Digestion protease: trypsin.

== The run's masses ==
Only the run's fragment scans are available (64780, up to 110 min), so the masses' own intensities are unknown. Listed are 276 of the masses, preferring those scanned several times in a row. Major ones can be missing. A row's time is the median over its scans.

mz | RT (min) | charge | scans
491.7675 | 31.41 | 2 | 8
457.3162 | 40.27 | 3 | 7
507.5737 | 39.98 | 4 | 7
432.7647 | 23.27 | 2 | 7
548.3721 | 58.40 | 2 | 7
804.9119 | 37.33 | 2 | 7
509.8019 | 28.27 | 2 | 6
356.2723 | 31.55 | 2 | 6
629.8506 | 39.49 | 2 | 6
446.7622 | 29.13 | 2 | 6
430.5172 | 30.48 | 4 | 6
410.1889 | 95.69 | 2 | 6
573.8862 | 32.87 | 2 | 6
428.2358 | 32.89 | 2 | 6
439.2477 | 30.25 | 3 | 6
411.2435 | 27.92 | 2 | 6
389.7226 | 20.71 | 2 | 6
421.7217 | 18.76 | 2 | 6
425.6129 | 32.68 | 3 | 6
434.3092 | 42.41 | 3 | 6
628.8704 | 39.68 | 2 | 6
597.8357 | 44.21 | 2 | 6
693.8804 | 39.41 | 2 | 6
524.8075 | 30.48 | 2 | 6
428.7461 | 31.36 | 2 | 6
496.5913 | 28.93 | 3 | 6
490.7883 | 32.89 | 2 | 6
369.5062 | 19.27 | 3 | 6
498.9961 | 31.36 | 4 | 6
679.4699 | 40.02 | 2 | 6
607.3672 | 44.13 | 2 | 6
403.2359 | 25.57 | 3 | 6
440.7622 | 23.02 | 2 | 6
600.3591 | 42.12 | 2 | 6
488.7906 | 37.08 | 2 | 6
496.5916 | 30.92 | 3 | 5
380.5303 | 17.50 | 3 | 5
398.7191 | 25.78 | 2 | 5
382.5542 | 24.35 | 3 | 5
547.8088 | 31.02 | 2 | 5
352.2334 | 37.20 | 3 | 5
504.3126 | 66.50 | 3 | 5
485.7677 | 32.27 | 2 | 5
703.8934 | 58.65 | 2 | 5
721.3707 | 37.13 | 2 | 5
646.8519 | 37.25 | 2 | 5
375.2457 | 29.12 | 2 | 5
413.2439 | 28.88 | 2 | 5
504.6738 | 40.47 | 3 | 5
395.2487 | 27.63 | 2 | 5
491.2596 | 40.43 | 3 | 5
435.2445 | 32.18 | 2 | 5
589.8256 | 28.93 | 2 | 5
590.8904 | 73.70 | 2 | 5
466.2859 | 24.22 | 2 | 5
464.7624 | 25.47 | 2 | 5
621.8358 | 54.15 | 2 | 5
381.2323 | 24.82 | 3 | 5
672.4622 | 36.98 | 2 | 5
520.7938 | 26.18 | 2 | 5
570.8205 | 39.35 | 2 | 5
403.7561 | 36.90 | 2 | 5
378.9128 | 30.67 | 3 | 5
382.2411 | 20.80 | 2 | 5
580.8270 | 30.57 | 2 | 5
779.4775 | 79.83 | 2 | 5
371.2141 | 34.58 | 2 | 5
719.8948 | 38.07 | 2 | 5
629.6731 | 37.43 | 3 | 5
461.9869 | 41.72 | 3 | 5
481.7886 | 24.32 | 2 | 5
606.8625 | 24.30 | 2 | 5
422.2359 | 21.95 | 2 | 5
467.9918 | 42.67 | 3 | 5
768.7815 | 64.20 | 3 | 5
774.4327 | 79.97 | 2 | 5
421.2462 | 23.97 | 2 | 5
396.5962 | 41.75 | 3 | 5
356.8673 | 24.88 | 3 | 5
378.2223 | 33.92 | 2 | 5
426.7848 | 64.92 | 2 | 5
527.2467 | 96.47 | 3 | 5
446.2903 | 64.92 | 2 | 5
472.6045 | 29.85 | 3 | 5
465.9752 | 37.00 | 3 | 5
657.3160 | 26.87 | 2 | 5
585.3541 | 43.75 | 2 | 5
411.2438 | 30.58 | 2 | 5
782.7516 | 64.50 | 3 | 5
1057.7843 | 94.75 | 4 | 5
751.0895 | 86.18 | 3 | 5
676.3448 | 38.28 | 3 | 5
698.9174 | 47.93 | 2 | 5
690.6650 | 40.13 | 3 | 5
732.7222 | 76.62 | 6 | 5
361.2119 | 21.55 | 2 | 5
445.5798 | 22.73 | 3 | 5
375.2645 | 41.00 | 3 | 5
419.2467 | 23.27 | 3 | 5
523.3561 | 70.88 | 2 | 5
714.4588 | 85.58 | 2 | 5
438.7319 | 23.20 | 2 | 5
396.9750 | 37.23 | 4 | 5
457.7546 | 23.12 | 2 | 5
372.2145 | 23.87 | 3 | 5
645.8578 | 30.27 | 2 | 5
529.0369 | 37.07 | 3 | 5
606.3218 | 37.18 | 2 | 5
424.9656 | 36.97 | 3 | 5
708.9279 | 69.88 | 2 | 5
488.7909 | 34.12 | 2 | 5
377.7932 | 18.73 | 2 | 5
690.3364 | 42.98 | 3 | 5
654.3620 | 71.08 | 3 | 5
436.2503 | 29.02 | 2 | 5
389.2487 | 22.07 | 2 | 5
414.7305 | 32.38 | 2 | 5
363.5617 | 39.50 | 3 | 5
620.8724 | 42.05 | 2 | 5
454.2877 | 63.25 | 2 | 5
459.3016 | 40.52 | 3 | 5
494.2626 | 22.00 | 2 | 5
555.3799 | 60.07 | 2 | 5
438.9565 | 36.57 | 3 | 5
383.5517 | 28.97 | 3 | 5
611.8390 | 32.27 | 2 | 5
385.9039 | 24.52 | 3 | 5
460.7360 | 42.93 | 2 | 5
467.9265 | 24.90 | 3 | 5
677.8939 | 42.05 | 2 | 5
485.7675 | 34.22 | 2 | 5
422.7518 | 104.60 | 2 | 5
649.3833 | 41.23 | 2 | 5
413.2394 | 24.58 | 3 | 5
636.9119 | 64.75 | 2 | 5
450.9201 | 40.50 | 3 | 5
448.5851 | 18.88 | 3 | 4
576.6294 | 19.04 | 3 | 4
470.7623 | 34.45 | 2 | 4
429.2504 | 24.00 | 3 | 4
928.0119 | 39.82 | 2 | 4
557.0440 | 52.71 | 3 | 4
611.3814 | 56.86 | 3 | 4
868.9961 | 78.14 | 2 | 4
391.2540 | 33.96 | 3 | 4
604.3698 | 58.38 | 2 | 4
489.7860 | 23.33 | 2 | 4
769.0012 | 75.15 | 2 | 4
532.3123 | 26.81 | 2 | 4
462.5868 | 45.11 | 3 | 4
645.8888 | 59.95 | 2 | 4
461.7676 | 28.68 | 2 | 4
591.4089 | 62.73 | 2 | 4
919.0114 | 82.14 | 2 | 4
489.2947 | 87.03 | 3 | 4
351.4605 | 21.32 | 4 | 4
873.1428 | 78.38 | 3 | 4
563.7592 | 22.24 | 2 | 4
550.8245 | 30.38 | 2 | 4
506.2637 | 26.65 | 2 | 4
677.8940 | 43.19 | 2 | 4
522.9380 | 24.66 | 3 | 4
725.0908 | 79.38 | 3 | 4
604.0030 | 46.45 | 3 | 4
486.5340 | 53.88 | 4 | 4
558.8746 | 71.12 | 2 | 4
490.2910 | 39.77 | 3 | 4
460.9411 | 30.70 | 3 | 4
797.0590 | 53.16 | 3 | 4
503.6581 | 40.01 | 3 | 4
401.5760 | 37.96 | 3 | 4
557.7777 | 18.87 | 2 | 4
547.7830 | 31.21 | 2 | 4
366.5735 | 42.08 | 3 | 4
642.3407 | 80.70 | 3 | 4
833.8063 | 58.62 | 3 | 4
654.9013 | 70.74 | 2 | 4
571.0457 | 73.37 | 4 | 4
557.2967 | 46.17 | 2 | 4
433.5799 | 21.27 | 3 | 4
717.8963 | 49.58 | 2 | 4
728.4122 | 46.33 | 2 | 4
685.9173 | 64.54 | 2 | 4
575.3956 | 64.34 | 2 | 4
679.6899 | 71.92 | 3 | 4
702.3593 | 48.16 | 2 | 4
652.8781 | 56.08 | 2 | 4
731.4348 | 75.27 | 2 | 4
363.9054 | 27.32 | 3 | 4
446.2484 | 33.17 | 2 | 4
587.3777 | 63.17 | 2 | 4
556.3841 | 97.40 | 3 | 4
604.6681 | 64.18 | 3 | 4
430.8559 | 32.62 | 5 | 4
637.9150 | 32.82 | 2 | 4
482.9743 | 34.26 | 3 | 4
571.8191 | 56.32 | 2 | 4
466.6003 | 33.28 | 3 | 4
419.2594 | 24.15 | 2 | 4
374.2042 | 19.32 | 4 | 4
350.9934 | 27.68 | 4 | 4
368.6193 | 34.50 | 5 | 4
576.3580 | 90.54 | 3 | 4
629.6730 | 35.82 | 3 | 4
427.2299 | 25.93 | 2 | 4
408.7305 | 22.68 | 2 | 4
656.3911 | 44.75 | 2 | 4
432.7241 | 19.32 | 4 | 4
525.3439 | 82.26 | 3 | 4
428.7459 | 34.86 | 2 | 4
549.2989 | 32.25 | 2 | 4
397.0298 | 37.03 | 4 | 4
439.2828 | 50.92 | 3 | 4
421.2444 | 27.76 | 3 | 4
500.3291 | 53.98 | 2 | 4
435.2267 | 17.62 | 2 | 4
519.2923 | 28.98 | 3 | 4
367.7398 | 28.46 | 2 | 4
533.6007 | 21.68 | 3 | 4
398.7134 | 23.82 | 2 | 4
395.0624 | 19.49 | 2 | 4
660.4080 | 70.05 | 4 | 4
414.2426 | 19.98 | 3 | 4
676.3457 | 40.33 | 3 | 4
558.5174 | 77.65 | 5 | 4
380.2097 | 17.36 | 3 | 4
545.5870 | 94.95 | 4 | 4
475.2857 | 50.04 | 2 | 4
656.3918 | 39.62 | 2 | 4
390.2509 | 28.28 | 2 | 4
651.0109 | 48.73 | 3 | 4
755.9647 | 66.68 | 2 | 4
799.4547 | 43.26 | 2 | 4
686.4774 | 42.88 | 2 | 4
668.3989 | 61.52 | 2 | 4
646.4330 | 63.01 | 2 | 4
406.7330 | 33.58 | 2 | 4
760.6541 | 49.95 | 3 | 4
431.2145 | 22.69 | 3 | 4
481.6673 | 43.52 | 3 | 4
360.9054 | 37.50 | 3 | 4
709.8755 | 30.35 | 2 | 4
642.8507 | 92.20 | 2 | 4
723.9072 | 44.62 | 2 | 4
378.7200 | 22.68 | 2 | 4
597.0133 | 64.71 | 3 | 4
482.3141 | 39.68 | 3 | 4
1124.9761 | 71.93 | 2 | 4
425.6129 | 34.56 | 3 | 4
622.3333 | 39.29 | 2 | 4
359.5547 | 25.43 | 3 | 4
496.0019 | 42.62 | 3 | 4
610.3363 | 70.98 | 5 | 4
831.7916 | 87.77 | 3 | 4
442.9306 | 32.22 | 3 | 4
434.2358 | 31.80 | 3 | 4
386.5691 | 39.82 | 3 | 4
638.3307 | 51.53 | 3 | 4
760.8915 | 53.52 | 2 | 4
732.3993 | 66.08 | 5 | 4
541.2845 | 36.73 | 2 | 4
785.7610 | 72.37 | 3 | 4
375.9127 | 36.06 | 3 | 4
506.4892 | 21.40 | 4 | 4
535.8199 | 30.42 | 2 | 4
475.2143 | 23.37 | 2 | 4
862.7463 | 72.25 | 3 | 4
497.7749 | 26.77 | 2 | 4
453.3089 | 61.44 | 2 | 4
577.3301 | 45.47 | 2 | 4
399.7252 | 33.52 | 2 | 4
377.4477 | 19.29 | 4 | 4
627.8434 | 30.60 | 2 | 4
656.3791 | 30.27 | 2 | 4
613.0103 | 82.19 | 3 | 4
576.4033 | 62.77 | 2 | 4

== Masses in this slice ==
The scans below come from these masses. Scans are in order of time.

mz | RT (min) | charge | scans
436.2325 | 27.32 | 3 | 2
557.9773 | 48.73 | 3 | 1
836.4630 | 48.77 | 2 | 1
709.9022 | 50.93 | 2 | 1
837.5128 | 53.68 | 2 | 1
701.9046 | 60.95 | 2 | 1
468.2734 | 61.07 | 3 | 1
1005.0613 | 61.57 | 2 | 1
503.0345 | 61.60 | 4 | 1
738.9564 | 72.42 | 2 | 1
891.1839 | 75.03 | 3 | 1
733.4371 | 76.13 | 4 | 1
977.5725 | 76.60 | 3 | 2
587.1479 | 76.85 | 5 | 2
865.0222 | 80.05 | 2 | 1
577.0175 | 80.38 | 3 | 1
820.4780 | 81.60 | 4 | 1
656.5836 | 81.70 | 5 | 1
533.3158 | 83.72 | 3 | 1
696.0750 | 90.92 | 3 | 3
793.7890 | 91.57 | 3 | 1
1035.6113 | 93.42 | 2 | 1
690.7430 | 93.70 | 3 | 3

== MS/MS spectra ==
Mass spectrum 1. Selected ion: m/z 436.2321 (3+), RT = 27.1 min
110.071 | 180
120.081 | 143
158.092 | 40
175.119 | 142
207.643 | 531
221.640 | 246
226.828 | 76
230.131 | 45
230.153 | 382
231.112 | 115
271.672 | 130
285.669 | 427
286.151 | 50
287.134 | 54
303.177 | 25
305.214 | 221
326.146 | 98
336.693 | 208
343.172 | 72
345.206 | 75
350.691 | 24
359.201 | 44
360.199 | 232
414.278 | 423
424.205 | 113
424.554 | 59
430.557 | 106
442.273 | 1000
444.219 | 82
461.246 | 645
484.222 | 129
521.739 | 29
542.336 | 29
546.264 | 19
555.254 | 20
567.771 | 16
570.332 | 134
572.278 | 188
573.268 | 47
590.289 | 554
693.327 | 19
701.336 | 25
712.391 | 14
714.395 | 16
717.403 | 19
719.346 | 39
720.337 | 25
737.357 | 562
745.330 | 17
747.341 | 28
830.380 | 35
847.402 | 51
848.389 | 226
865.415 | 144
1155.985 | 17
Fragment matches:
175.119  y_1
303.177  y_2
360.199  y_3
461.246  y_4
590.289  y_5
737.357  y_6
865.415  y_7
442.273  b_1
221.640  b_1++
570.332  b_2
285.669  b_2++
717.403  b_3
359.201  b_3++
158.092  y_1-NH3
286.151  y_2-NH3
343.172  y_3-NH3
444.219  y_4-NH3
572.278  y_5-H2O
573.268  y_5-NH3
287.134  y_5-NH3++
719.346  y_6-H2O
720.337  y_6-NH3
847.402  y_7-H2O
848.389  y_7-NH3
424.205  y_7-H2O++
350.691  b_3-NH3++
414.278  a_1
542.336  a_2
430.557  prec-NH3+++
110.071  immonium H
120.081  immonium F
305.214  intact tag
Ranking: {"(tmtpro)-HQFETGQR": "99%"}

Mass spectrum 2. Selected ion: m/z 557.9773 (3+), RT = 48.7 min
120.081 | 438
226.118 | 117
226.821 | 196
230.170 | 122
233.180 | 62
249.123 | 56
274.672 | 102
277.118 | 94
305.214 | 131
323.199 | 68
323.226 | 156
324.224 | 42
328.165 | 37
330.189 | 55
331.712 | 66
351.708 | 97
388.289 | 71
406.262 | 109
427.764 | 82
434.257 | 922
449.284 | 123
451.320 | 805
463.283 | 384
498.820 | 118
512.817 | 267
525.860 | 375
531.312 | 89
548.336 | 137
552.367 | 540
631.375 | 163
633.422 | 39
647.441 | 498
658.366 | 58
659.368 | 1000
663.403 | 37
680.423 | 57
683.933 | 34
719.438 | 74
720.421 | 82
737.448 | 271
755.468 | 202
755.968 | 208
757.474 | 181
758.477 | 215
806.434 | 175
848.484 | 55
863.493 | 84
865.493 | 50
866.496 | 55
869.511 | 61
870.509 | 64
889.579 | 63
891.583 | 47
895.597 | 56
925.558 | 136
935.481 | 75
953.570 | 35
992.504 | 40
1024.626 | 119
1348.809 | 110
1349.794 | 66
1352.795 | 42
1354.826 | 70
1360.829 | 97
Fragment matches:
451.320  y_1
552.367  y_2
680.423  y_3
737.448  y_4
866.496  y_5
434.257  b_1
531.312  b_2
659.368  b_3
806.434  b_4
935.481  b_5
992.504  b_6
663.403  y_3-NH3
331.712  y_3-H2O++
719.438  y_4-H2O
720.421  y_4-NH3
848.484  y_5-H2O
406.262  a_1
631.375  a_3
226.118  int. PQ
249.123  int. FE-CO
277.118  int. FE
120.081  immonium F
305.214  intact tag
Ranking: {"(tmtpro)-EPQFEGQTK(tmtpro)": "99%"}

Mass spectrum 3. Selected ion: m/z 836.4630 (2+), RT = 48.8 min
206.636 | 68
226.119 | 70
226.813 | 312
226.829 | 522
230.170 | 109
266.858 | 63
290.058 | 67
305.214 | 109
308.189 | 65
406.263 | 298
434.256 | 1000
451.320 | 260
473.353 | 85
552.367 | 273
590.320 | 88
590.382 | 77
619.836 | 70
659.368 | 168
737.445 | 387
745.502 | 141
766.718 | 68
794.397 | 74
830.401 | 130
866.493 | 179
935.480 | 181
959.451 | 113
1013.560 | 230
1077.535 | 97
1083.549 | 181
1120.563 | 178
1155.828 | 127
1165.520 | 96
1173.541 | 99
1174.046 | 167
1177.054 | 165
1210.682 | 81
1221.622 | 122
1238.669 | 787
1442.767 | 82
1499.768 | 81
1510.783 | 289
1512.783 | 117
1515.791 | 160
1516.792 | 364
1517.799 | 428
The same neutral mass as scan 2, in a different charge state and at about the same time. The peaks in common include that scan's b_1, b_3, b_5, y_1, y_2, y_4 and y_5.
Fragment matches:
451.320  y_1
552.367  y_2
737.445  y_4
866.493  y_5
1013.560  y_6
1238.669  y_8
619.836  y_8++
434.256  b_1
659.368  b_3
935.480  b_5
1120.563  b_7
406.263  a_1
226.119  int. PQ
305.214  intact tag
Ranking: {"(tmtpro)-EPQFEGQTK(tmtpro)": "99%"}

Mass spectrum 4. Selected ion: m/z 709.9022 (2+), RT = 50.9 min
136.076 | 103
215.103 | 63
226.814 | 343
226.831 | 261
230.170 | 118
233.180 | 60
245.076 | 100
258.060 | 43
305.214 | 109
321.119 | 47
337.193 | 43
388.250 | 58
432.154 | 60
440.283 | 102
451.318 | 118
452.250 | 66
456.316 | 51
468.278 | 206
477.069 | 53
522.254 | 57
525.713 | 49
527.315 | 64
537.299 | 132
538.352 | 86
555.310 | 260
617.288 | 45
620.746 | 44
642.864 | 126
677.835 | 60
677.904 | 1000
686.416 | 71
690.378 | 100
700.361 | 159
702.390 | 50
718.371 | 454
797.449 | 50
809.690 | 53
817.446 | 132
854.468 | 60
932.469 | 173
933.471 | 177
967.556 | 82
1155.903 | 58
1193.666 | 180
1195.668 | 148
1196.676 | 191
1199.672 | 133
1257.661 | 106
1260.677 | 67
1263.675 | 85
Fragment matches:
451.318  y_1
538.352  y_2
797.449  y_4
854.468  y_5
967.556  y_6
452.250  b_1
686.416  b_4-CH4SO
677.904  prec-CH4SO++
305.214  intact tag
Ranking: {"(tmtpro)-M(ox)LGQMSK(tmtpro)": "90%"}

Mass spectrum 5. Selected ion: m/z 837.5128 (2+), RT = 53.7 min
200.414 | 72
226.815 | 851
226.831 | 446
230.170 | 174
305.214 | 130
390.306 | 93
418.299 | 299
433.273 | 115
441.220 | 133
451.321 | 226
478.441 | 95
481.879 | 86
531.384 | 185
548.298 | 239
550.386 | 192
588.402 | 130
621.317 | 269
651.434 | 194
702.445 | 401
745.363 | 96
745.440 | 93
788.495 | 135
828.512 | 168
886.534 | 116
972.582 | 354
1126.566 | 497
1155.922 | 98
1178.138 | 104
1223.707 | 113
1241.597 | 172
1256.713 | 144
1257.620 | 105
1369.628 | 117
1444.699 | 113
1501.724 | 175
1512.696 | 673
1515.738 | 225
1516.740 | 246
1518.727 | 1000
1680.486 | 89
Fragment matches:
451.321  y_1
550.386  y_2
651.434  y_3
788.495  y_4
972.582  y_6
1256.713  y_9
418.299  b_1
531.384  b_2
588.402  b_3
702.445  b_4
886.534  b_6
1223.707  b_9
390.306  a_1
828.512  prec-H2O++
305.214  intact tag
Ranking: {"(tmtpro)-ILGNPSHTVK(tmtpro)": "99%"}

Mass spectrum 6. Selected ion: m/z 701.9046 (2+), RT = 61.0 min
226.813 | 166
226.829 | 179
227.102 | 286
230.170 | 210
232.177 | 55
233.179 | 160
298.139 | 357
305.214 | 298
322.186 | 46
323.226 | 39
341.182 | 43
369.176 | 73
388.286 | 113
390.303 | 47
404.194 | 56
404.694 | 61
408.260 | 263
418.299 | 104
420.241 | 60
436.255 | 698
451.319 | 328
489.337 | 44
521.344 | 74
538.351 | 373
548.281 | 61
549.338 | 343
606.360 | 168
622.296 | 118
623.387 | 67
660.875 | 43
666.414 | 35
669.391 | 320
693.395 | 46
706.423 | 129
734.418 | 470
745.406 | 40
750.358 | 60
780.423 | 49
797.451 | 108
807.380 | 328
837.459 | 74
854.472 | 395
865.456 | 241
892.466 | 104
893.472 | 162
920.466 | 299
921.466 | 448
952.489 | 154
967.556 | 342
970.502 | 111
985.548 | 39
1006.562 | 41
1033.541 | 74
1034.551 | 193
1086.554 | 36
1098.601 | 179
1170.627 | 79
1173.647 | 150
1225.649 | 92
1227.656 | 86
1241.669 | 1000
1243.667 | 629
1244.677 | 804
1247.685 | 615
Relative to scan 4, this peptide measures about 16.00 Da lighter. Recurring here: that scan's y_1, y_2, y_4, y_5 and y_6. Moved by the same mass: scan 4's b_1 to 436.255.
Fragment matches:
451.319  y_1
538.351  y_2
669.391  y_3
797.451  y_4
854.472  y_5
967.556  y_6
436.255  b_1
549.338  b_2
606.360  b_3
734.418  b_4
865.456  b_5
952.489  b_6
780.423  y_4-NH3
408.260  a_1
521.344  a_2
706.423  a_4
837.459  a_5
693.395  prec-NH3++
305.214  intact tag
Ranking: {"(tmtpro)-MLGQMSK(tmtpro)": "99%"}

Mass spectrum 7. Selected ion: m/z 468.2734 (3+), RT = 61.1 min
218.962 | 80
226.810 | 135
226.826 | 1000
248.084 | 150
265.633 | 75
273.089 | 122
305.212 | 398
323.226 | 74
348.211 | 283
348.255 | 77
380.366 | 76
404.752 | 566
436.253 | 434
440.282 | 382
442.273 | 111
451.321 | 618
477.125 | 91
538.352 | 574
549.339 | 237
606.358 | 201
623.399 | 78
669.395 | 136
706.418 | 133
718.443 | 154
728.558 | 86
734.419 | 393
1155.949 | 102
Same neutral mass as scan 6, at another charge and at about the same time. Recurring here: scan 6's b_1, b_2, b_3, b_4, y_1, y_2 and y_3.
Fragment matches:
451.321  y_1
538.352  y_2
669.395  y_3
436.253  b_1
549.339  b_2
606.358  b_3
734.419  b_4
305.212  intact tag
Ranking: {"(tmtpro)-MLGQMSK(tmtpro)": "99%"}

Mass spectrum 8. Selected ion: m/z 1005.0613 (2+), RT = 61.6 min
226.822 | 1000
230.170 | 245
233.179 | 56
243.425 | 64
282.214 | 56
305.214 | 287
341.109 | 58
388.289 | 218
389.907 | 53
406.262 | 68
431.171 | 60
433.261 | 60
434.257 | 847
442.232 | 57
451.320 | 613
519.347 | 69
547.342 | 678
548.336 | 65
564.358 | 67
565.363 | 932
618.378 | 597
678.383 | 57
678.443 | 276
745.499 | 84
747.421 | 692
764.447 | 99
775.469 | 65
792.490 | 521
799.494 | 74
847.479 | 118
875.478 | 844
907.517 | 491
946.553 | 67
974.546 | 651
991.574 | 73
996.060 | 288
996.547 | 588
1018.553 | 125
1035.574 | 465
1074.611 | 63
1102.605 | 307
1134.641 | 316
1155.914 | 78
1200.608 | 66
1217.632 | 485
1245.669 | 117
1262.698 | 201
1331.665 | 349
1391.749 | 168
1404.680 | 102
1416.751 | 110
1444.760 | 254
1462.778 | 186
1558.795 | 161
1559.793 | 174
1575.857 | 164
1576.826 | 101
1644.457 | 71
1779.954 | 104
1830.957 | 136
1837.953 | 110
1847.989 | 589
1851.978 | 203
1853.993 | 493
Fragment matches:
451.320  y_1
565.363  y_2
678.443  y_3
792.490  y_4
907.517  y_5
1035.574  y_6
1134.641  y_7
1262.698  y_8
1391.749  y_9
1462.778  y_10
1575.857  y_11
434.257  b_1
547.342  b_2
618.378  b_3
747.421  b_4
875.478  b_5
974.546  b_6
1102.605  b_7
1217.632  b_8
1331.665  b_9
1444.760  b_10
1558.795  b_11
548.336  y_2-NH3
775.469  y_4-NH3
1018.553  y_6-NH3
1245.669  y_8-NH3
1200.608  b_8-NH3
406.262  a_1
519.347  a_2
847.479  a_5
946.553  a_6
1074.611  a_7
996.060  prec-H2O++
996.547  prec-NH3++
442.232  int. LAEQ
305.214  intact tag
1559.793  b_11 M+1
Ranking: {"(tmtpro)-ELAEQVQDNINK(tmtpro)": "99%"}

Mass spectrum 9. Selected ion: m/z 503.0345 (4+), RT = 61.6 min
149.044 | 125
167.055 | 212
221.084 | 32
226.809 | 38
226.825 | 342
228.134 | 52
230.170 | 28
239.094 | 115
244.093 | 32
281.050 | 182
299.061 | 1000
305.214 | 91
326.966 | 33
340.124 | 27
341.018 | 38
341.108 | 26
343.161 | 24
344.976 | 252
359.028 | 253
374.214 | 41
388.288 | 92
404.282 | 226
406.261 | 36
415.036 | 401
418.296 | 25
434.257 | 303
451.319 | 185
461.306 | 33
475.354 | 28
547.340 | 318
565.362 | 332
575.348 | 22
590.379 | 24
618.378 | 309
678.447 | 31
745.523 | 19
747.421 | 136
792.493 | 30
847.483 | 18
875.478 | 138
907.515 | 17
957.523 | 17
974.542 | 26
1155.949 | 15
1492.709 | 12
Same neutral mass as scan 8, in a different charge state and at about the same time. Recurring here: scan 8's b_4, b_5, b_6, y_1, y_2, y_3, y_4 and y_5.
Fragment matches:
451.319  y_1
565.362  y_2
678.447  y_3
792.493  y_4
907.515  y_5
434.257  b_1
547.340  b_2
618.378  b_3
747.421  b_4
875.478  b_5
974.542  b_6
957.523  b_6-NH3
406.261  a_1
590.379  a_3
847.483  a_5
343.161  int. VQD
305.214  intact tag
Ranking: {"(tmtpro)-ELAEQVQDNINK(tmtpro)": "99%"}

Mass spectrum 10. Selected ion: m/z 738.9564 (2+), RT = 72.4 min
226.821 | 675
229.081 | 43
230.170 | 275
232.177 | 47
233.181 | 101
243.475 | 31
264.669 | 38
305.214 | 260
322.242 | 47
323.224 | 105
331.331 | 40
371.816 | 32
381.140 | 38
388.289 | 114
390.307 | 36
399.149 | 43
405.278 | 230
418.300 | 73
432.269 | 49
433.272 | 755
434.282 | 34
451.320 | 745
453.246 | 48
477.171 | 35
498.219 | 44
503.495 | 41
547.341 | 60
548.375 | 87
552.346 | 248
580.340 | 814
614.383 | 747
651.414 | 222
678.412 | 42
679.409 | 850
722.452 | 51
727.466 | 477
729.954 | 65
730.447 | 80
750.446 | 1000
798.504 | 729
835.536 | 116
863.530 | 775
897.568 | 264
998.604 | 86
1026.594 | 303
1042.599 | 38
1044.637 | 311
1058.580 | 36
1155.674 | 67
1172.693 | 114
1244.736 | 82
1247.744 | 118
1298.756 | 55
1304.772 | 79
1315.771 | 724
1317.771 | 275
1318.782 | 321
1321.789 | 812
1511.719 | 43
Fragment matches:
451.320  y_1
614.383  y_2
727.466  y_3
798.504  y_4
897.568  y_5
1044.637  y_6
433.272  b_1
580.340  b_2
679.409  b_3
750.446  b_4
863.530  b_5
1026.594  b_6
405.278  a_1
552.346  a_2
651.414  a_3
722.452  a_4
835.536  a_5
998.604  a_6
729.954  prec-H2O++
730.447  prec-NH3++
305.214  intact tag
Ranking: {"(tmtpro)-QFVALYK(tmtpro)": "99%"}

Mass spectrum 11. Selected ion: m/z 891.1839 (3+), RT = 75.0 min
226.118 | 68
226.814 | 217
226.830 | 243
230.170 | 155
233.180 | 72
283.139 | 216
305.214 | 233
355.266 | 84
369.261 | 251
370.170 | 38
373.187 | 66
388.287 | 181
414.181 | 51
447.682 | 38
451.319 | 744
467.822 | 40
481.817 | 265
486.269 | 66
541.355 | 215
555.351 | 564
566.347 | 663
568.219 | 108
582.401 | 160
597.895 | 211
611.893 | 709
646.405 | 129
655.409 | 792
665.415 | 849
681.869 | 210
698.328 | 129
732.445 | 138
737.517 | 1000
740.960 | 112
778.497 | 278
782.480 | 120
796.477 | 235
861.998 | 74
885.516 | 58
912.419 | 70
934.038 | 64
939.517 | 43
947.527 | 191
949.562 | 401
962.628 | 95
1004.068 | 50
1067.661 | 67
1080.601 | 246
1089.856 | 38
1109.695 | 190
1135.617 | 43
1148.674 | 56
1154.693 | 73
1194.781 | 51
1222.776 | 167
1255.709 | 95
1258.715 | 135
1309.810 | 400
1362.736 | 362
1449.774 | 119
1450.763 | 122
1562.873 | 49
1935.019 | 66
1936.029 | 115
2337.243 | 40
Fragment matches:
451.319  y_1
566.347  y_2
665.415  y_3
778.497  y_4
949.562  y_6
1080.601  y_7
1362.736  y_10
681.869  y_10++
1449.774  y_11
1935.019  y_15
737.517  b_1
369.261  b_1++
962.628  b_3
481.817  b_3++
1109.695  b_4
555.351  b_4++
1222.776  b_5
611.893  b_5++
1309.810  b_6
655.409  b_6++
732.445  b_8++
796.477  b_9++
861.998  b_10++
947.527  b_12++
1004.068  b_13++
646.405  b_6-H2O++
1194.781  a_5
885.516  prec-NH3+++
226.118  int. PQ
283.139  int. PGQ
370.170  int. SPGQ
373.187  int. PQF
414.181  int. PGQM
486.269  int. PQFL
305.214  intact tag
1936.029  y_15 M+1
Ranking: {"(tmtpro)-K(tmtpro)PQFLSPGQMGNIVDK(tmtpro)": "99%"}

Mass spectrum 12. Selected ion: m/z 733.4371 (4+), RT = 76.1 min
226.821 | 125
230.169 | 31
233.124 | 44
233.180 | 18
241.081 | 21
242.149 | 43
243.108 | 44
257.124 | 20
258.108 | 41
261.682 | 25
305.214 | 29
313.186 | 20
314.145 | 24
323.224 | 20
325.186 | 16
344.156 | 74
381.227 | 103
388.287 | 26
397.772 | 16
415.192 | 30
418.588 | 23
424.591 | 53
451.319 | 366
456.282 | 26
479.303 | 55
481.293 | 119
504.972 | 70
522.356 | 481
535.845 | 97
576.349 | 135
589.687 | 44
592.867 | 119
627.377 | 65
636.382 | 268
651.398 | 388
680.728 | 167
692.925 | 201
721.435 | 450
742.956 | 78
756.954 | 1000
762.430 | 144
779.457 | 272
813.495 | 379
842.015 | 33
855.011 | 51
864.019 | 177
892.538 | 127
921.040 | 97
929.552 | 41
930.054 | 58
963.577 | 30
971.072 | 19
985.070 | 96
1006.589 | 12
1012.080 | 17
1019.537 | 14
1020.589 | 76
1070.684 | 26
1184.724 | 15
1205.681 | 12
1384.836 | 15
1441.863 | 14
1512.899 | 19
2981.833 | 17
Fragment matches:
451.319  y_1
522.356  y_2
261.682  y_2++
397.772  b_2++
479.303  b_3++
1070.684  b_4
535.845  b_4++
1184.724  b_5
592.867  b_5++
636.382  b_6++
1384.836  b_7
692.925  b_7++
1441.863  b_8
721.435  b_8++
1512.899  b_9
756.954  b_9++
813.495  b_10++
864.019  b_11++
892.538  b_12++
921.040  b_13++
985.070  b_14++
1020.589  b_15++
381.227  y_4-NH3++
627.377  b_6-H2O++
855.011  b_11-H2O++
1012.080  b_15-NH3++
242.149  int. LQ
243.108  int. GGQ
257.124  int. QQ
313.186  int. QAL
314.145  int. GGQA
344.156  int. TGGQ
305.214  intact tag
Ranking: {"(tmtpro)-K(tmtpro)GYINSLGALTGGQALQQAK(tmtpro)": "99%"}

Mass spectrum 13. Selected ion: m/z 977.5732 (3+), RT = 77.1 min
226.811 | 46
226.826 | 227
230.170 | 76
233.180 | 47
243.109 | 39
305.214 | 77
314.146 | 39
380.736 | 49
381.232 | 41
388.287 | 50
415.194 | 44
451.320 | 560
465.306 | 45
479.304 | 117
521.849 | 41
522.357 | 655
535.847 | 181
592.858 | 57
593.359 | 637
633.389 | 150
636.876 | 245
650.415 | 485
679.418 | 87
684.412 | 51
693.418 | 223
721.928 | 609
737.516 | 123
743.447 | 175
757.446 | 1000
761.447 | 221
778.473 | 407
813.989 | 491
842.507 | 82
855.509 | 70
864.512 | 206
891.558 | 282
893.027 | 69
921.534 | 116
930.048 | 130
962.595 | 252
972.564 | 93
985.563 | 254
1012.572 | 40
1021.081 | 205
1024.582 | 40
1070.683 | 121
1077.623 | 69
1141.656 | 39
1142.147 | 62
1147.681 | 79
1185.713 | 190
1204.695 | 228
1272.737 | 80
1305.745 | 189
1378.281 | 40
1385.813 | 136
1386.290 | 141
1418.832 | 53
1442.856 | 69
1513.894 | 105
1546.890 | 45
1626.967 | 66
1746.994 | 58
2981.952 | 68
The same neutral mass as scan 12, at another charge. Shared peaks include that scan's b_3++, b_4, b_4++, y_1 and y_2.
Fragment matches:
451.320  y_1
522.357  y_2
650.415  y_3
778.473  y_4
891.558  y_5
962.595  y_6
1147.681  y_8
1204.695  y_9
1305.745  y_10
1418.832  y_11
1546.890  y_13
1746.994  y_15
737.516  b_1
479.304  b_3++
1070.683  b_4
535.847  b_4++
633.389  y_3-NH3
761.447  y_4-NH3
684.412  b_7-NH3++
855.509  b_11-NH3++
243.109  int. GGQ
314.146  int. GGQA
305.214  intact tag
Ranking: {"(tmtpro)-K(tmtpro)GYINSLGALTGGQALQQAK(tmtpro)": "90%"}

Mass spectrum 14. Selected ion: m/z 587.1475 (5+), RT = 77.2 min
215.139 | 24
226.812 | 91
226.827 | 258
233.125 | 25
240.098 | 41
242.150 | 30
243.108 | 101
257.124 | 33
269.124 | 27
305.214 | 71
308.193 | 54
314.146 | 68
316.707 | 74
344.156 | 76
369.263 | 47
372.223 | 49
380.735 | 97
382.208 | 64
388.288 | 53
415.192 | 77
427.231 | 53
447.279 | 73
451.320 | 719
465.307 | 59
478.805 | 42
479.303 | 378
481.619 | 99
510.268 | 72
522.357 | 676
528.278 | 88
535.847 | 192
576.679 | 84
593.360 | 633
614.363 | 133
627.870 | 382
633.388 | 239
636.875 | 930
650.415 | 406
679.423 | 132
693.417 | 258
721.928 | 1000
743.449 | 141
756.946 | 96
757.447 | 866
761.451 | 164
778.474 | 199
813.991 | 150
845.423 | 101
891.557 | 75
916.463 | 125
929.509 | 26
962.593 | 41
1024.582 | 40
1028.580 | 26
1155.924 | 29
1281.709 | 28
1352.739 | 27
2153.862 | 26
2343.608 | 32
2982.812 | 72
Compared with scan 12, the neutral mass is about 0.98 Da heavier. Recurring here: scan 12's b_3++, b_4++, y_1 and y_2. Moved by the same mass, divided by the ion's charge: that scan's b_5++ to 593.360, b_6++ to 636.875, b_7++ to 693.417, b_8++ to 721.928, b_9++ to 757.447.
Fragment matches:
451.320  y_1
522.357  y_2
650.415  y_3
778.474  y_4
891.557  y_5
962.593  y_6
369.263  b_1++
479.303  b_3++
535.847  b_4++
593.360  b_5++
636.875  b_6++
693.417  b_7++
721.928  b_8++
757.447  b_9++
813.991  b_10++
633.388  y_3-NH3
761.451  y_4-NH3
627.870  b_6-H2O++
215.139  int. LT
242.150  int. LQ
243.108  int. GGQ
257.124  int. QQ
314.146  int. GGQA
344.156  int. TGGQ
305.214  intact tag
Ranking: {"(tmtpro)-K(tmtpro)GYIN(deam)SLGALTGGQALQQAK(tmtpro)": "99%"}

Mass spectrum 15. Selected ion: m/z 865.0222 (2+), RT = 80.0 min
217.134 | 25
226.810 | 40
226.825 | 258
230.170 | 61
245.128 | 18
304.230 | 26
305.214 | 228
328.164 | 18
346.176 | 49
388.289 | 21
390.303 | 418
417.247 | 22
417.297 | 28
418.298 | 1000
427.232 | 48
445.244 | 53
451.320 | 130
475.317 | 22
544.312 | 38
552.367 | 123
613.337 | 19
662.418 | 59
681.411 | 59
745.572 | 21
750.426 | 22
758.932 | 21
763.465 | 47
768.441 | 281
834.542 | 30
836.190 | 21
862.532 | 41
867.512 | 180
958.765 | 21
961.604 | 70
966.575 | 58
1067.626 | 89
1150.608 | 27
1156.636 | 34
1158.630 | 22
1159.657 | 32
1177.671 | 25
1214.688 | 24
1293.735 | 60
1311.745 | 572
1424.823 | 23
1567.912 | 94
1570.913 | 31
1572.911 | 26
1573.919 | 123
Fragment matches:
451.320  y_1
552.367  y_2
681.411  y_3
768.441  y_4
867.512  y_5
966.575  y_6
1067.626  y_7
1214.688  y_8
1311.745  y_9
418.298  b_1
662.418  b_3
763.465  b_4
862.532  b_5
961.604  b_6
1177.671  b_8
750.426  y_4-H2O
1293.735  y_9-H2O
1159.657  b_8-H2O
390.303  a_1
834.542  a_5
217.134  int. PF-CO
245.128  int. PF
328.164  int. PFT-H2O
346.176  int. PFT
445.244  int. PFTV
544.312  int. PFTVV
305.214  intact tag
Ranking: {"(tmtpro)-IPFTVVSETK(tmtpro)": "99%"}

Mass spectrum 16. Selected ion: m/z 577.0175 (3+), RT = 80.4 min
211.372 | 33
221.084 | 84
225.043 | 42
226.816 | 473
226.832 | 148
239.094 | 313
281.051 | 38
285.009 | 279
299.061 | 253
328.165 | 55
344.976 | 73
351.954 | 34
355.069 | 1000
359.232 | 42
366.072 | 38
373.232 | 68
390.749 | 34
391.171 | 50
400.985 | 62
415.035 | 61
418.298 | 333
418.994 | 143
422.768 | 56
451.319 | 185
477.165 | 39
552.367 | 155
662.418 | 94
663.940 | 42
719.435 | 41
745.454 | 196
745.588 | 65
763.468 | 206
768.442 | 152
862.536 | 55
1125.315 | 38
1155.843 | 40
The same neutral mass as scan 15, in a different charge state and at about the same time. Recurring here: that scan's b_1, b_3, b_4, b_5, y_1, y_2 and y_4.
Fragment matches:
451.319  y_1
552.367  y_2
768.442  y_4
418.298  b_1
662.418  b_3
763.468  b_4
862.536  b_5
745.454  b_4-H2O
Ranking: {"(tmtpro)-IPFTVVSETK(tmtpro)": "99%"}

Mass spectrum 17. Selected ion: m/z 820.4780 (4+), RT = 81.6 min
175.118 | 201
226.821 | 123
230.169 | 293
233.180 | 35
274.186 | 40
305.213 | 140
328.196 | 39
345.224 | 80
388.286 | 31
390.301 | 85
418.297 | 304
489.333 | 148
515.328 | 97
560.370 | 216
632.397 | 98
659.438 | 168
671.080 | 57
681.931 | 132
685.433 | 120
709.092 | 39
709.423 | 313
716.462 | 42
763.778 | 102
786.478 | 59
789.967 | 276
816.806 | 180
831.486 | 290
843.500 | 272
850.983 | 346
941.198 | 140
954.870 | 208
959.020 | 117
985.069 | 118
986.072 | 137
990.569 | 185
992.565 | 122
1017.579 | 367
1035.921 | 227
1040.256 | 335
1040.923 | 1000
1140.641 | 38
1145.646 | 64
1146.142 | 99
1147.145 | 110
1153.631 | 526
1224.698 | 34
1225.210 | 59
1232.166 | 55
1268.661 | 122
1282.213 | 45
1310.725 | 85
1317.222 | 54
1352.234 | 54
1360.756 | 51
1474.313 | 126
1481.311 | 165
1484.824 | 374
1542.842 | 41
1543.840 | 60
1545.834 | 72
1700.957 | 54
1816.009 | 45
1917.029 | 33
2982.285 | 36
Fragment matches:
175.118  y_1
274.186  y_2
345.224  y_3
515.328  y_5
685.433  y_7
786.478  y_8
843.500  y_9
990.569  y_10
1153.631  y_11
1268.661  y_12
1700.957  y_13
850.983  y_13++
1917.029  y_15
959.020  y_15++
1224.698  y_17++
816.806  y_17+++
1282.213  y_18++
1310.725  y_19++
418.297  b_1
489.333  b_2
560.370  b_3
659.438  b_4
716.462  b_5
831.486  b_6
632.397  b_7++
681.931  b_8++
789.967  b_10++
671.080  b_11+++
709.423  b_12+++
763.778  b_13+++
941.198  b_19+++
328.196  y_3-NH3
390.301  a_1
305.213  intact tag
1225.210  y_17++ M+1
Ranking: {"(tmtpro)-LAAVGDK(tmtpro)VTDK(tmtpro)DYFGTGLGIAVR": "99%"}

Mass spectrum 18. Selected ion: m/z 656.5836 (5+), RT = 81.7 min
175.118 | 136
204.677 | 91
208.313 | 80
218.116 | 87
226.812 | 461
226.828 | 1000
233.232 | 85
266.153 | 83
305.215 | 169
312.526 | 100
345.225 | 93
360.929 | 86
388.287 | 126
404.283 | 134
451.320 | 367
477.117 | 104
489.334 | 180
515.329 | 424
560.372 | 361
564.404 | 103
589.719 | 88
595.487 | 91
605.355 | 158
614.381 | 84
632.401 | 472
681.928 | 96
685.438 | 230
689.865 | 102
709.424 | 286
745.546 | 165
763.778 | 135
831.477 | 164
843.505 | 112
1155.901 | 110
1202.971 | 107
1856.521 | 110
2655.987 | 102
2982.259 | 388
The same neutral mass as scan 17, at another charge and at about the same time. The peaks in common include scan 17's b_8++, b_12+++, b_13+++, y_1, y_3, y_5, y_7 and y_9.
Fragment matches:
175.118  y_1
345.225  y_3
515.329  y_5
685.438  y_7
843.505  y_9
489.334  b_2
560.372  b_3
831.477  b_6
632.401  b_7++
681.928  b_8++
709.424  b_12+++
763.778  b_13+++
605.355  int. GDK(tmtpro)
305.215  intact tag
Ranking: {"(tmtpro)-LAAVGDK(tmtpro)VTDK(tmtpro)DYFGTGLGIAVR": "99%"}

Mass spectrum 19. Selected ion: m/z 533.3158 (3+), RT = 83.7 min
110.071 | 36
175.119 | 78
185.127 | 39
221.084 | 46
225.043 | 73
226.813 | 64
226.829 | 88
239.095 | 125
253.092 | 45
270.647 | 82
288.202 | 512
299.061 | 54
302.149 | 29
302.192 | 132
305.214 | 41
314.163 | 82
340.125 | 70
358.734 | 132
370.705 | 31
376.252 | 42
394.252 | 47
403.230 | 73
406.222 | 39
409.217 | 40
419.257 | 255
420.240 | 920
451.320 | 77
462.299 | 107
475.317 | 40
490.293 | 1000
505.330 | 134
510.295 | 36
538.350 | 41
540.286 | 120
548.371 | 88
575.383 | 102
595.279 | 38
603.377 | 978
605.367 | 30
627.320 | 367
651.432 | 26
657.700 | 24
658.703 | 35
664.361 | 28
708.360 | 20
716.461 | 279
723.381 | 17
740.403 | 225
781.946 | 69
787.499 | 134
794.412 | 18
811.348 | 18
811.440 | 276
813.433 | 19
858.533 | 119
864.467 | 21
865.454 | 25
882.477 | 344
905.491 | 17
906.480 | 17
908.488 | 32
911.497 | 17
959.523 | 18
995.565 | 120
Fragment matches:
175.119  y_1
288.202  y_2
403.230  y_3
540.286  y_4
270.647  y_4++
627.320  y_5
314.163  y_5++
740.403  y_6
370.705  y_6++
811.440  y_7
406.222  y_7++
882.477  y_8
995.565  y_9
419.257  b_1
490.293  b_2
603.377  b_3
716.461  b_4
787.499  b_5
858.533  b_6
723.381  y_6-NH3
794.412  y_7-NH3
864.467  y_8-H2O
865.454  y_8-NH3
462.299  a_2
575.383  a_3
185.127  int. AL
253.092  int. HD
340.125  int. SHD
409.217  int. ALSH
110.071  immonium H
305.214  intact tag
Ranking: {"(tmtpro)-NALLAALSHDLR": "99%"}

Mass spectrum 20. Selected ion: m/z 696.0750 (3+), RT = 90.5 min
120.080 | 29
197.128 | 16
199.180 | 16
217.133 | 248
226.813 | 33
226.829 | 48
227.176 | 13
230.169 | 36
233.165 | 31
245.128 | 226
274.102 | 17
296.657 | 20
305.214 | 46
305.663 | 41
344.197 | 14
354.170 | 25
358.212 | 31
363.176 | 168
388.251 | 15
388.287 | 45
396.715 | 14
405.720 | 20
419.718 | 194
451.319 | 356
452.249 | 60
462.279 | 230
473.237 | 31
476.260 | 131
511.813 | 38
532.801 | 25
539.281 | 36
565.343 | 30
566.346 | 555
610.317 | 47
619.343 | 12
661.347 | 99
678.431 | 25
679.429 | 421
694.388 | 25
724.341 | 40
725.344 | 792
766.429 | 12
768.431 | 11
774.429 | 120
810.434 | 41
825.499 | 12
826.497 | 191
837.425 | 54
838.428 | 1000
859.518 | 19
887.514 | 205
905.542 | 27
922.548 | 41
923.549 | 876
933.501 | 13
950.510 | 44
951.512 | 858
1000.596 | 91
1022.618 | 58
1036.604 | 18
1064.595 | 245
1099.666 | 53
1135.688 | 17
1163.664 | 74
Fragment matches:
451.319  y_1
566.346  y_2
679.429  y_3
826.497  y_4
923.549  y_5
462.279  y_5++
1022.618  y_6
511.813  y_6++
452.249  b_1
539.281  b_2
610.317  b_3
725.344  b_4
838.428  b_5
951.512  b_6
1064.595  b_7
1163.664  b_8
905.542  y_5-H2O
661.347  b_4-CH4SO
774.429  b_5-CH4SO
887.514  b_6-CH4SO
933.501  b_6-H2O
1000.596  b_7-CH4SO
1099.666  b_8-CH4SO
810.434  a_5
1036.604  a_7
197.128  int. VP
199.180  int. LL-CO
217.133  int. PF-CO
227.176  int. LL
245.128  int. PF
274.102  int. SAD
344.197  int. VPF
358.212  int. PFI
473.237  int. PFID
120.080  immonium F
305.214  intact tag
Ranking: {"(tmtpro)-M(ox)SADLLIVPFIDK(tmtpro)": "99%"}

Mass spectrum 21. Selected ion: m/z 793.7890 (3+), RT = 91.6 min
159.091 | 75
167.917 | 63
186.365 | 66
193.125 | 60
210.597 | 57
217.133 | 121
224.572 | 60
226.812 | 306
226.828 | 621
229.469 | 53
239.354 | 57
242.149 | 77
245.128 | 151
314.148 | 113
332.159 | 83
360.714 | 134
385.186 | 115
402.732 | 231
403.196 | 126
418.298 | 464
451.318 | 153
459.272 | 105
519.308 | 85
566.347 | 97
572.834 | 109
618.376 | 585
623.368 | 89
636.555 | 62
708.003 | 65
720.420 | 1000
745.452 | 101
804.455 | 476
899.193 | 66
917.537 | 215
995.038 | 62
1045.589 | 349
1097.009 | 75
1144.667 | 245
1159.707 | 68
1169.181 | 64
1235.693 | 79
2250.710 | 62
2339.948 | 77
Fragment matches:
451.318  y_1
566.347  y_2
623.368  y_3
720.420  y_4
360.714  y_4++
1235.693  y_9
519.308  b_2
618.376  b_3
804.455  b_4
917.537  b_5
1045.589  b_6
1144.667  b_7
217.133  int. PF-CO
242.149  int. LQ
245.128  int. PF
314.148  int. PFS-H2O
332.159  int. PFS
403.196  int. PFSA
159.091  immonium W
Ranking: {"(tmtpro)-DVVWLQVPFSALPGDK(tmtpro)": "99%"}

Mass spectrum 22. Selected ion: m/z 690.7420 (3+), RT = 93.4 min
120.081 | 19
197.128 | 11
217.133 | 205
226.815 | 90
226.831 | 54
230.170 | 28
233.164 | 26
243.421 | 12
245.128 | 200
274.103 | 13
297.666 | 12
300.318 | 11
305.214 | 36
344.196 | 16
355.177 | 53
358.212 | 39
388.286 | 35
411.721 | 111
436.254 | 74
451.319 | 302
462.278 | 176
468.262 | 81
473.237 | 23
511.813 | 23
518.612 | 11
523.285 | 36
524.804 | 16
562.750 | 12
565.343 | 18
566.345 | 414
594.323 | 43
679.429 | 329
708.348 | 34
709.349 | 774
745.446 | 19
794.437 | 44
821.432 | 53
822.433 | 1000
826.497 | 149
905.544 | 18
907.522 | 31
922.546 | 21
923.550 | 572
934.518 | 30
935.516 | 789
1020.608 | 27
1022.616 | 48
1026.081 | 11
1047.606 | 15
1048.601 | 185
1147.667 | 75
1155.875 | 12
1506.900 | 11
Compared with scan 20, the neutral mass is about 16.00 Da lighter. Recurring here: that scan's y_1, y_2, y_3, y_4, y_5, y_5++, y_6 and y_6++. Moved by the same mass: scan 20's b_1 to 436.254, b_2 to 523.285, b_3 to 594.323, b_4 to 709.349, b_5 to 822.433.
Fragment matches:
451.319  y_1
566.345  y_2
679.429  y_3
826.497  y_4
923.550  y_5
462.278  y_5++
1022.616  y_6
511.813  y_6++
436.254  b_1
523.285  b_2
594.323  b_3
709.349  b_4
822.433  b_5
935.516  b_6
1048.601  b_7
1147.667  b_8
905.544  y_5-H2O
794.437  a_5
907.522  a_6
1020.608  a_7
197.128  int. VP
217.133  int. PF-CO
245.128  int. PF
274.103  int. SAD
344.196  int. VPF
358.212  int. PFI
473.237  int. PFID
120.081  immonium F
305.214  intact tag
Ranking: {"(tmtpro)-MSADLLIVPFIDK(tmtpro)": "99%"}

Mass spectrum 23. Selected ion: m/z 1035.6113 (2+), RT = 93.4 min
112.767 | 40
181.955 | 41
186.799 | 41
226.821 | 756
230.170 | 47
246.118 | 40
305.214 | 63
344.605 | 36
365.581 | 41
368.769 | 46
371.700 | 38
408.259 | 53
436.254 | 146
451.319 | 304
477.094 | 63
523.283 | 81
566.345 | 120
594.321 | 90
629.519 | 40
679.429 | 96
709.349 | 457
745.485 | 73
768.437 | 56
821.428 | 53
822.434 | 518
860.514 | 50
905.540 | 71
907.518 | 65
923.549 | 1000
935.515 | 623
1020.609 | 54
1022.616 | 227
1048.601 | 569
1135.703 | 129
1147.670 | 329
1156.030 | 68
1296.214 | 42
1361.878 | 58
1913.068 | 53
Same neutral mass as scan 22, at another charge and at about the same time. Recurring here: that scan's b_6, b_7, b_8, y_1, y_2, y_3, y_5 and y_6.
Fragment matches:
451.319  y_1
566.345  y_2
679.429  y_3
923.549  y_5
1022.616  y_6
1135.703  y_7
1361.878  y_9
436.254  b_1
523.283  b_2
594.321  b_3
709.349  b_4
822.434  b_5
935.515  b_6
1048.601  b_7
1147.670  b_8
905.540  y_5-H2O
408.259  a_1
907.518  a_6
1020.609  a_7
305.214  intact tag
Ranking: {"(tmtpro)-MSADLLIVPFIDK(tmtpro)": "99%"}

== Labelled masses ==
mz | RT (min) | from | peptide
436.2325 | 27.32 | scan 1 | (tmtpro)-HQFETGQR
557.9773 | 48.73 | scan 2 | (tmtpro)-EPQFEGQTK(tmtpro)
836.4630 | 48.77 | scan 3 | (tmtpro)-EPQFEGQTK(tmtpro)
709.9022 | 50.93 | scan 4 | (tmtpro)-M(ox)LGQMSK(tmtpro)
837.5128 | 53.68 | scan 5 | (tmtpro)-ILGNPSHTVK(tmtpro)
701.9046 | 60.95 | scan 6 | (tmtpro)-MLGQMSK(tmtpro)
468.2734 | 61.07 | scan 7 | (tmtpro)-MLGQMSK(tmtpro)
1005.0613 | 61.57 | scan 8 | (tmtpro)-ELAEQVQDNINK(tmtpro)
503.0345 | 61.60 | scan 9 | (tmtpro)-ELAEQVQDNINK(tmtpro)
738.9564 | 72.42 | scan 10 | (tmtpro)-QFVALYK(tmtpro)
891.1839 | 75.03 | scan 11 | (tmtpro)-K(tmtpro)PQFLSPGQMGNIVDK(tmtpro)
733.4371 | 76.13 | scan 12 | (tmtpro)-K(tmtpro)GYINSLGALTGGQALQQAK(tmtpro)
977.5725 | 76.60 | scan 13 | (tmtpro)-K(tmtpro)GYINSLGALTGGQALQQAK(tmtpro)
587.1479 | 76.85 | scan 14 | (tmtpro)-K(tmtpro)GYIN(deam)SLGALTGGQALQQAK(tmtpro)
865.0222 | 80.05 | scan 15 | (tmtpro)-IPFTVVSETK(tmtpro)
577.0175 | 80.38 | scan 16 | (tmtpro)-IPFTVVSETK(tmtpro)
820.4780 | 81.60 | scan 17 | (tmtpro)-LAAVGDK(tmtpro)VTDK(tmtpro)DYFGTGLGIAVR
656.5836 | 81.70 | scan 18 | (tmtpro)-LAAVGDK(tmtpro)VTDK(tmtpro)DYFGTGLGIAVR
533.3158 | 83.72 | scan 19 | (tmtpro)-NALLAALSHDLR
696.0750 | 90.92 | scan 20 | (tmtpro)-M(ox)SADLLIVPFIDK(tmtpro)
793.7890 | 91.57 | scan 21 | (tmtpro)-DVVWLQVPFSALPGDK(tmtpro)
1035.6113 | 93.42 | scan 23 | (tmtpro)-MSADLLIVPFIDK(tmtpro)
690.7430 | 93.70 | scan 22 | (tmtpro)-MSADLLIVPFIDK(tmtpro)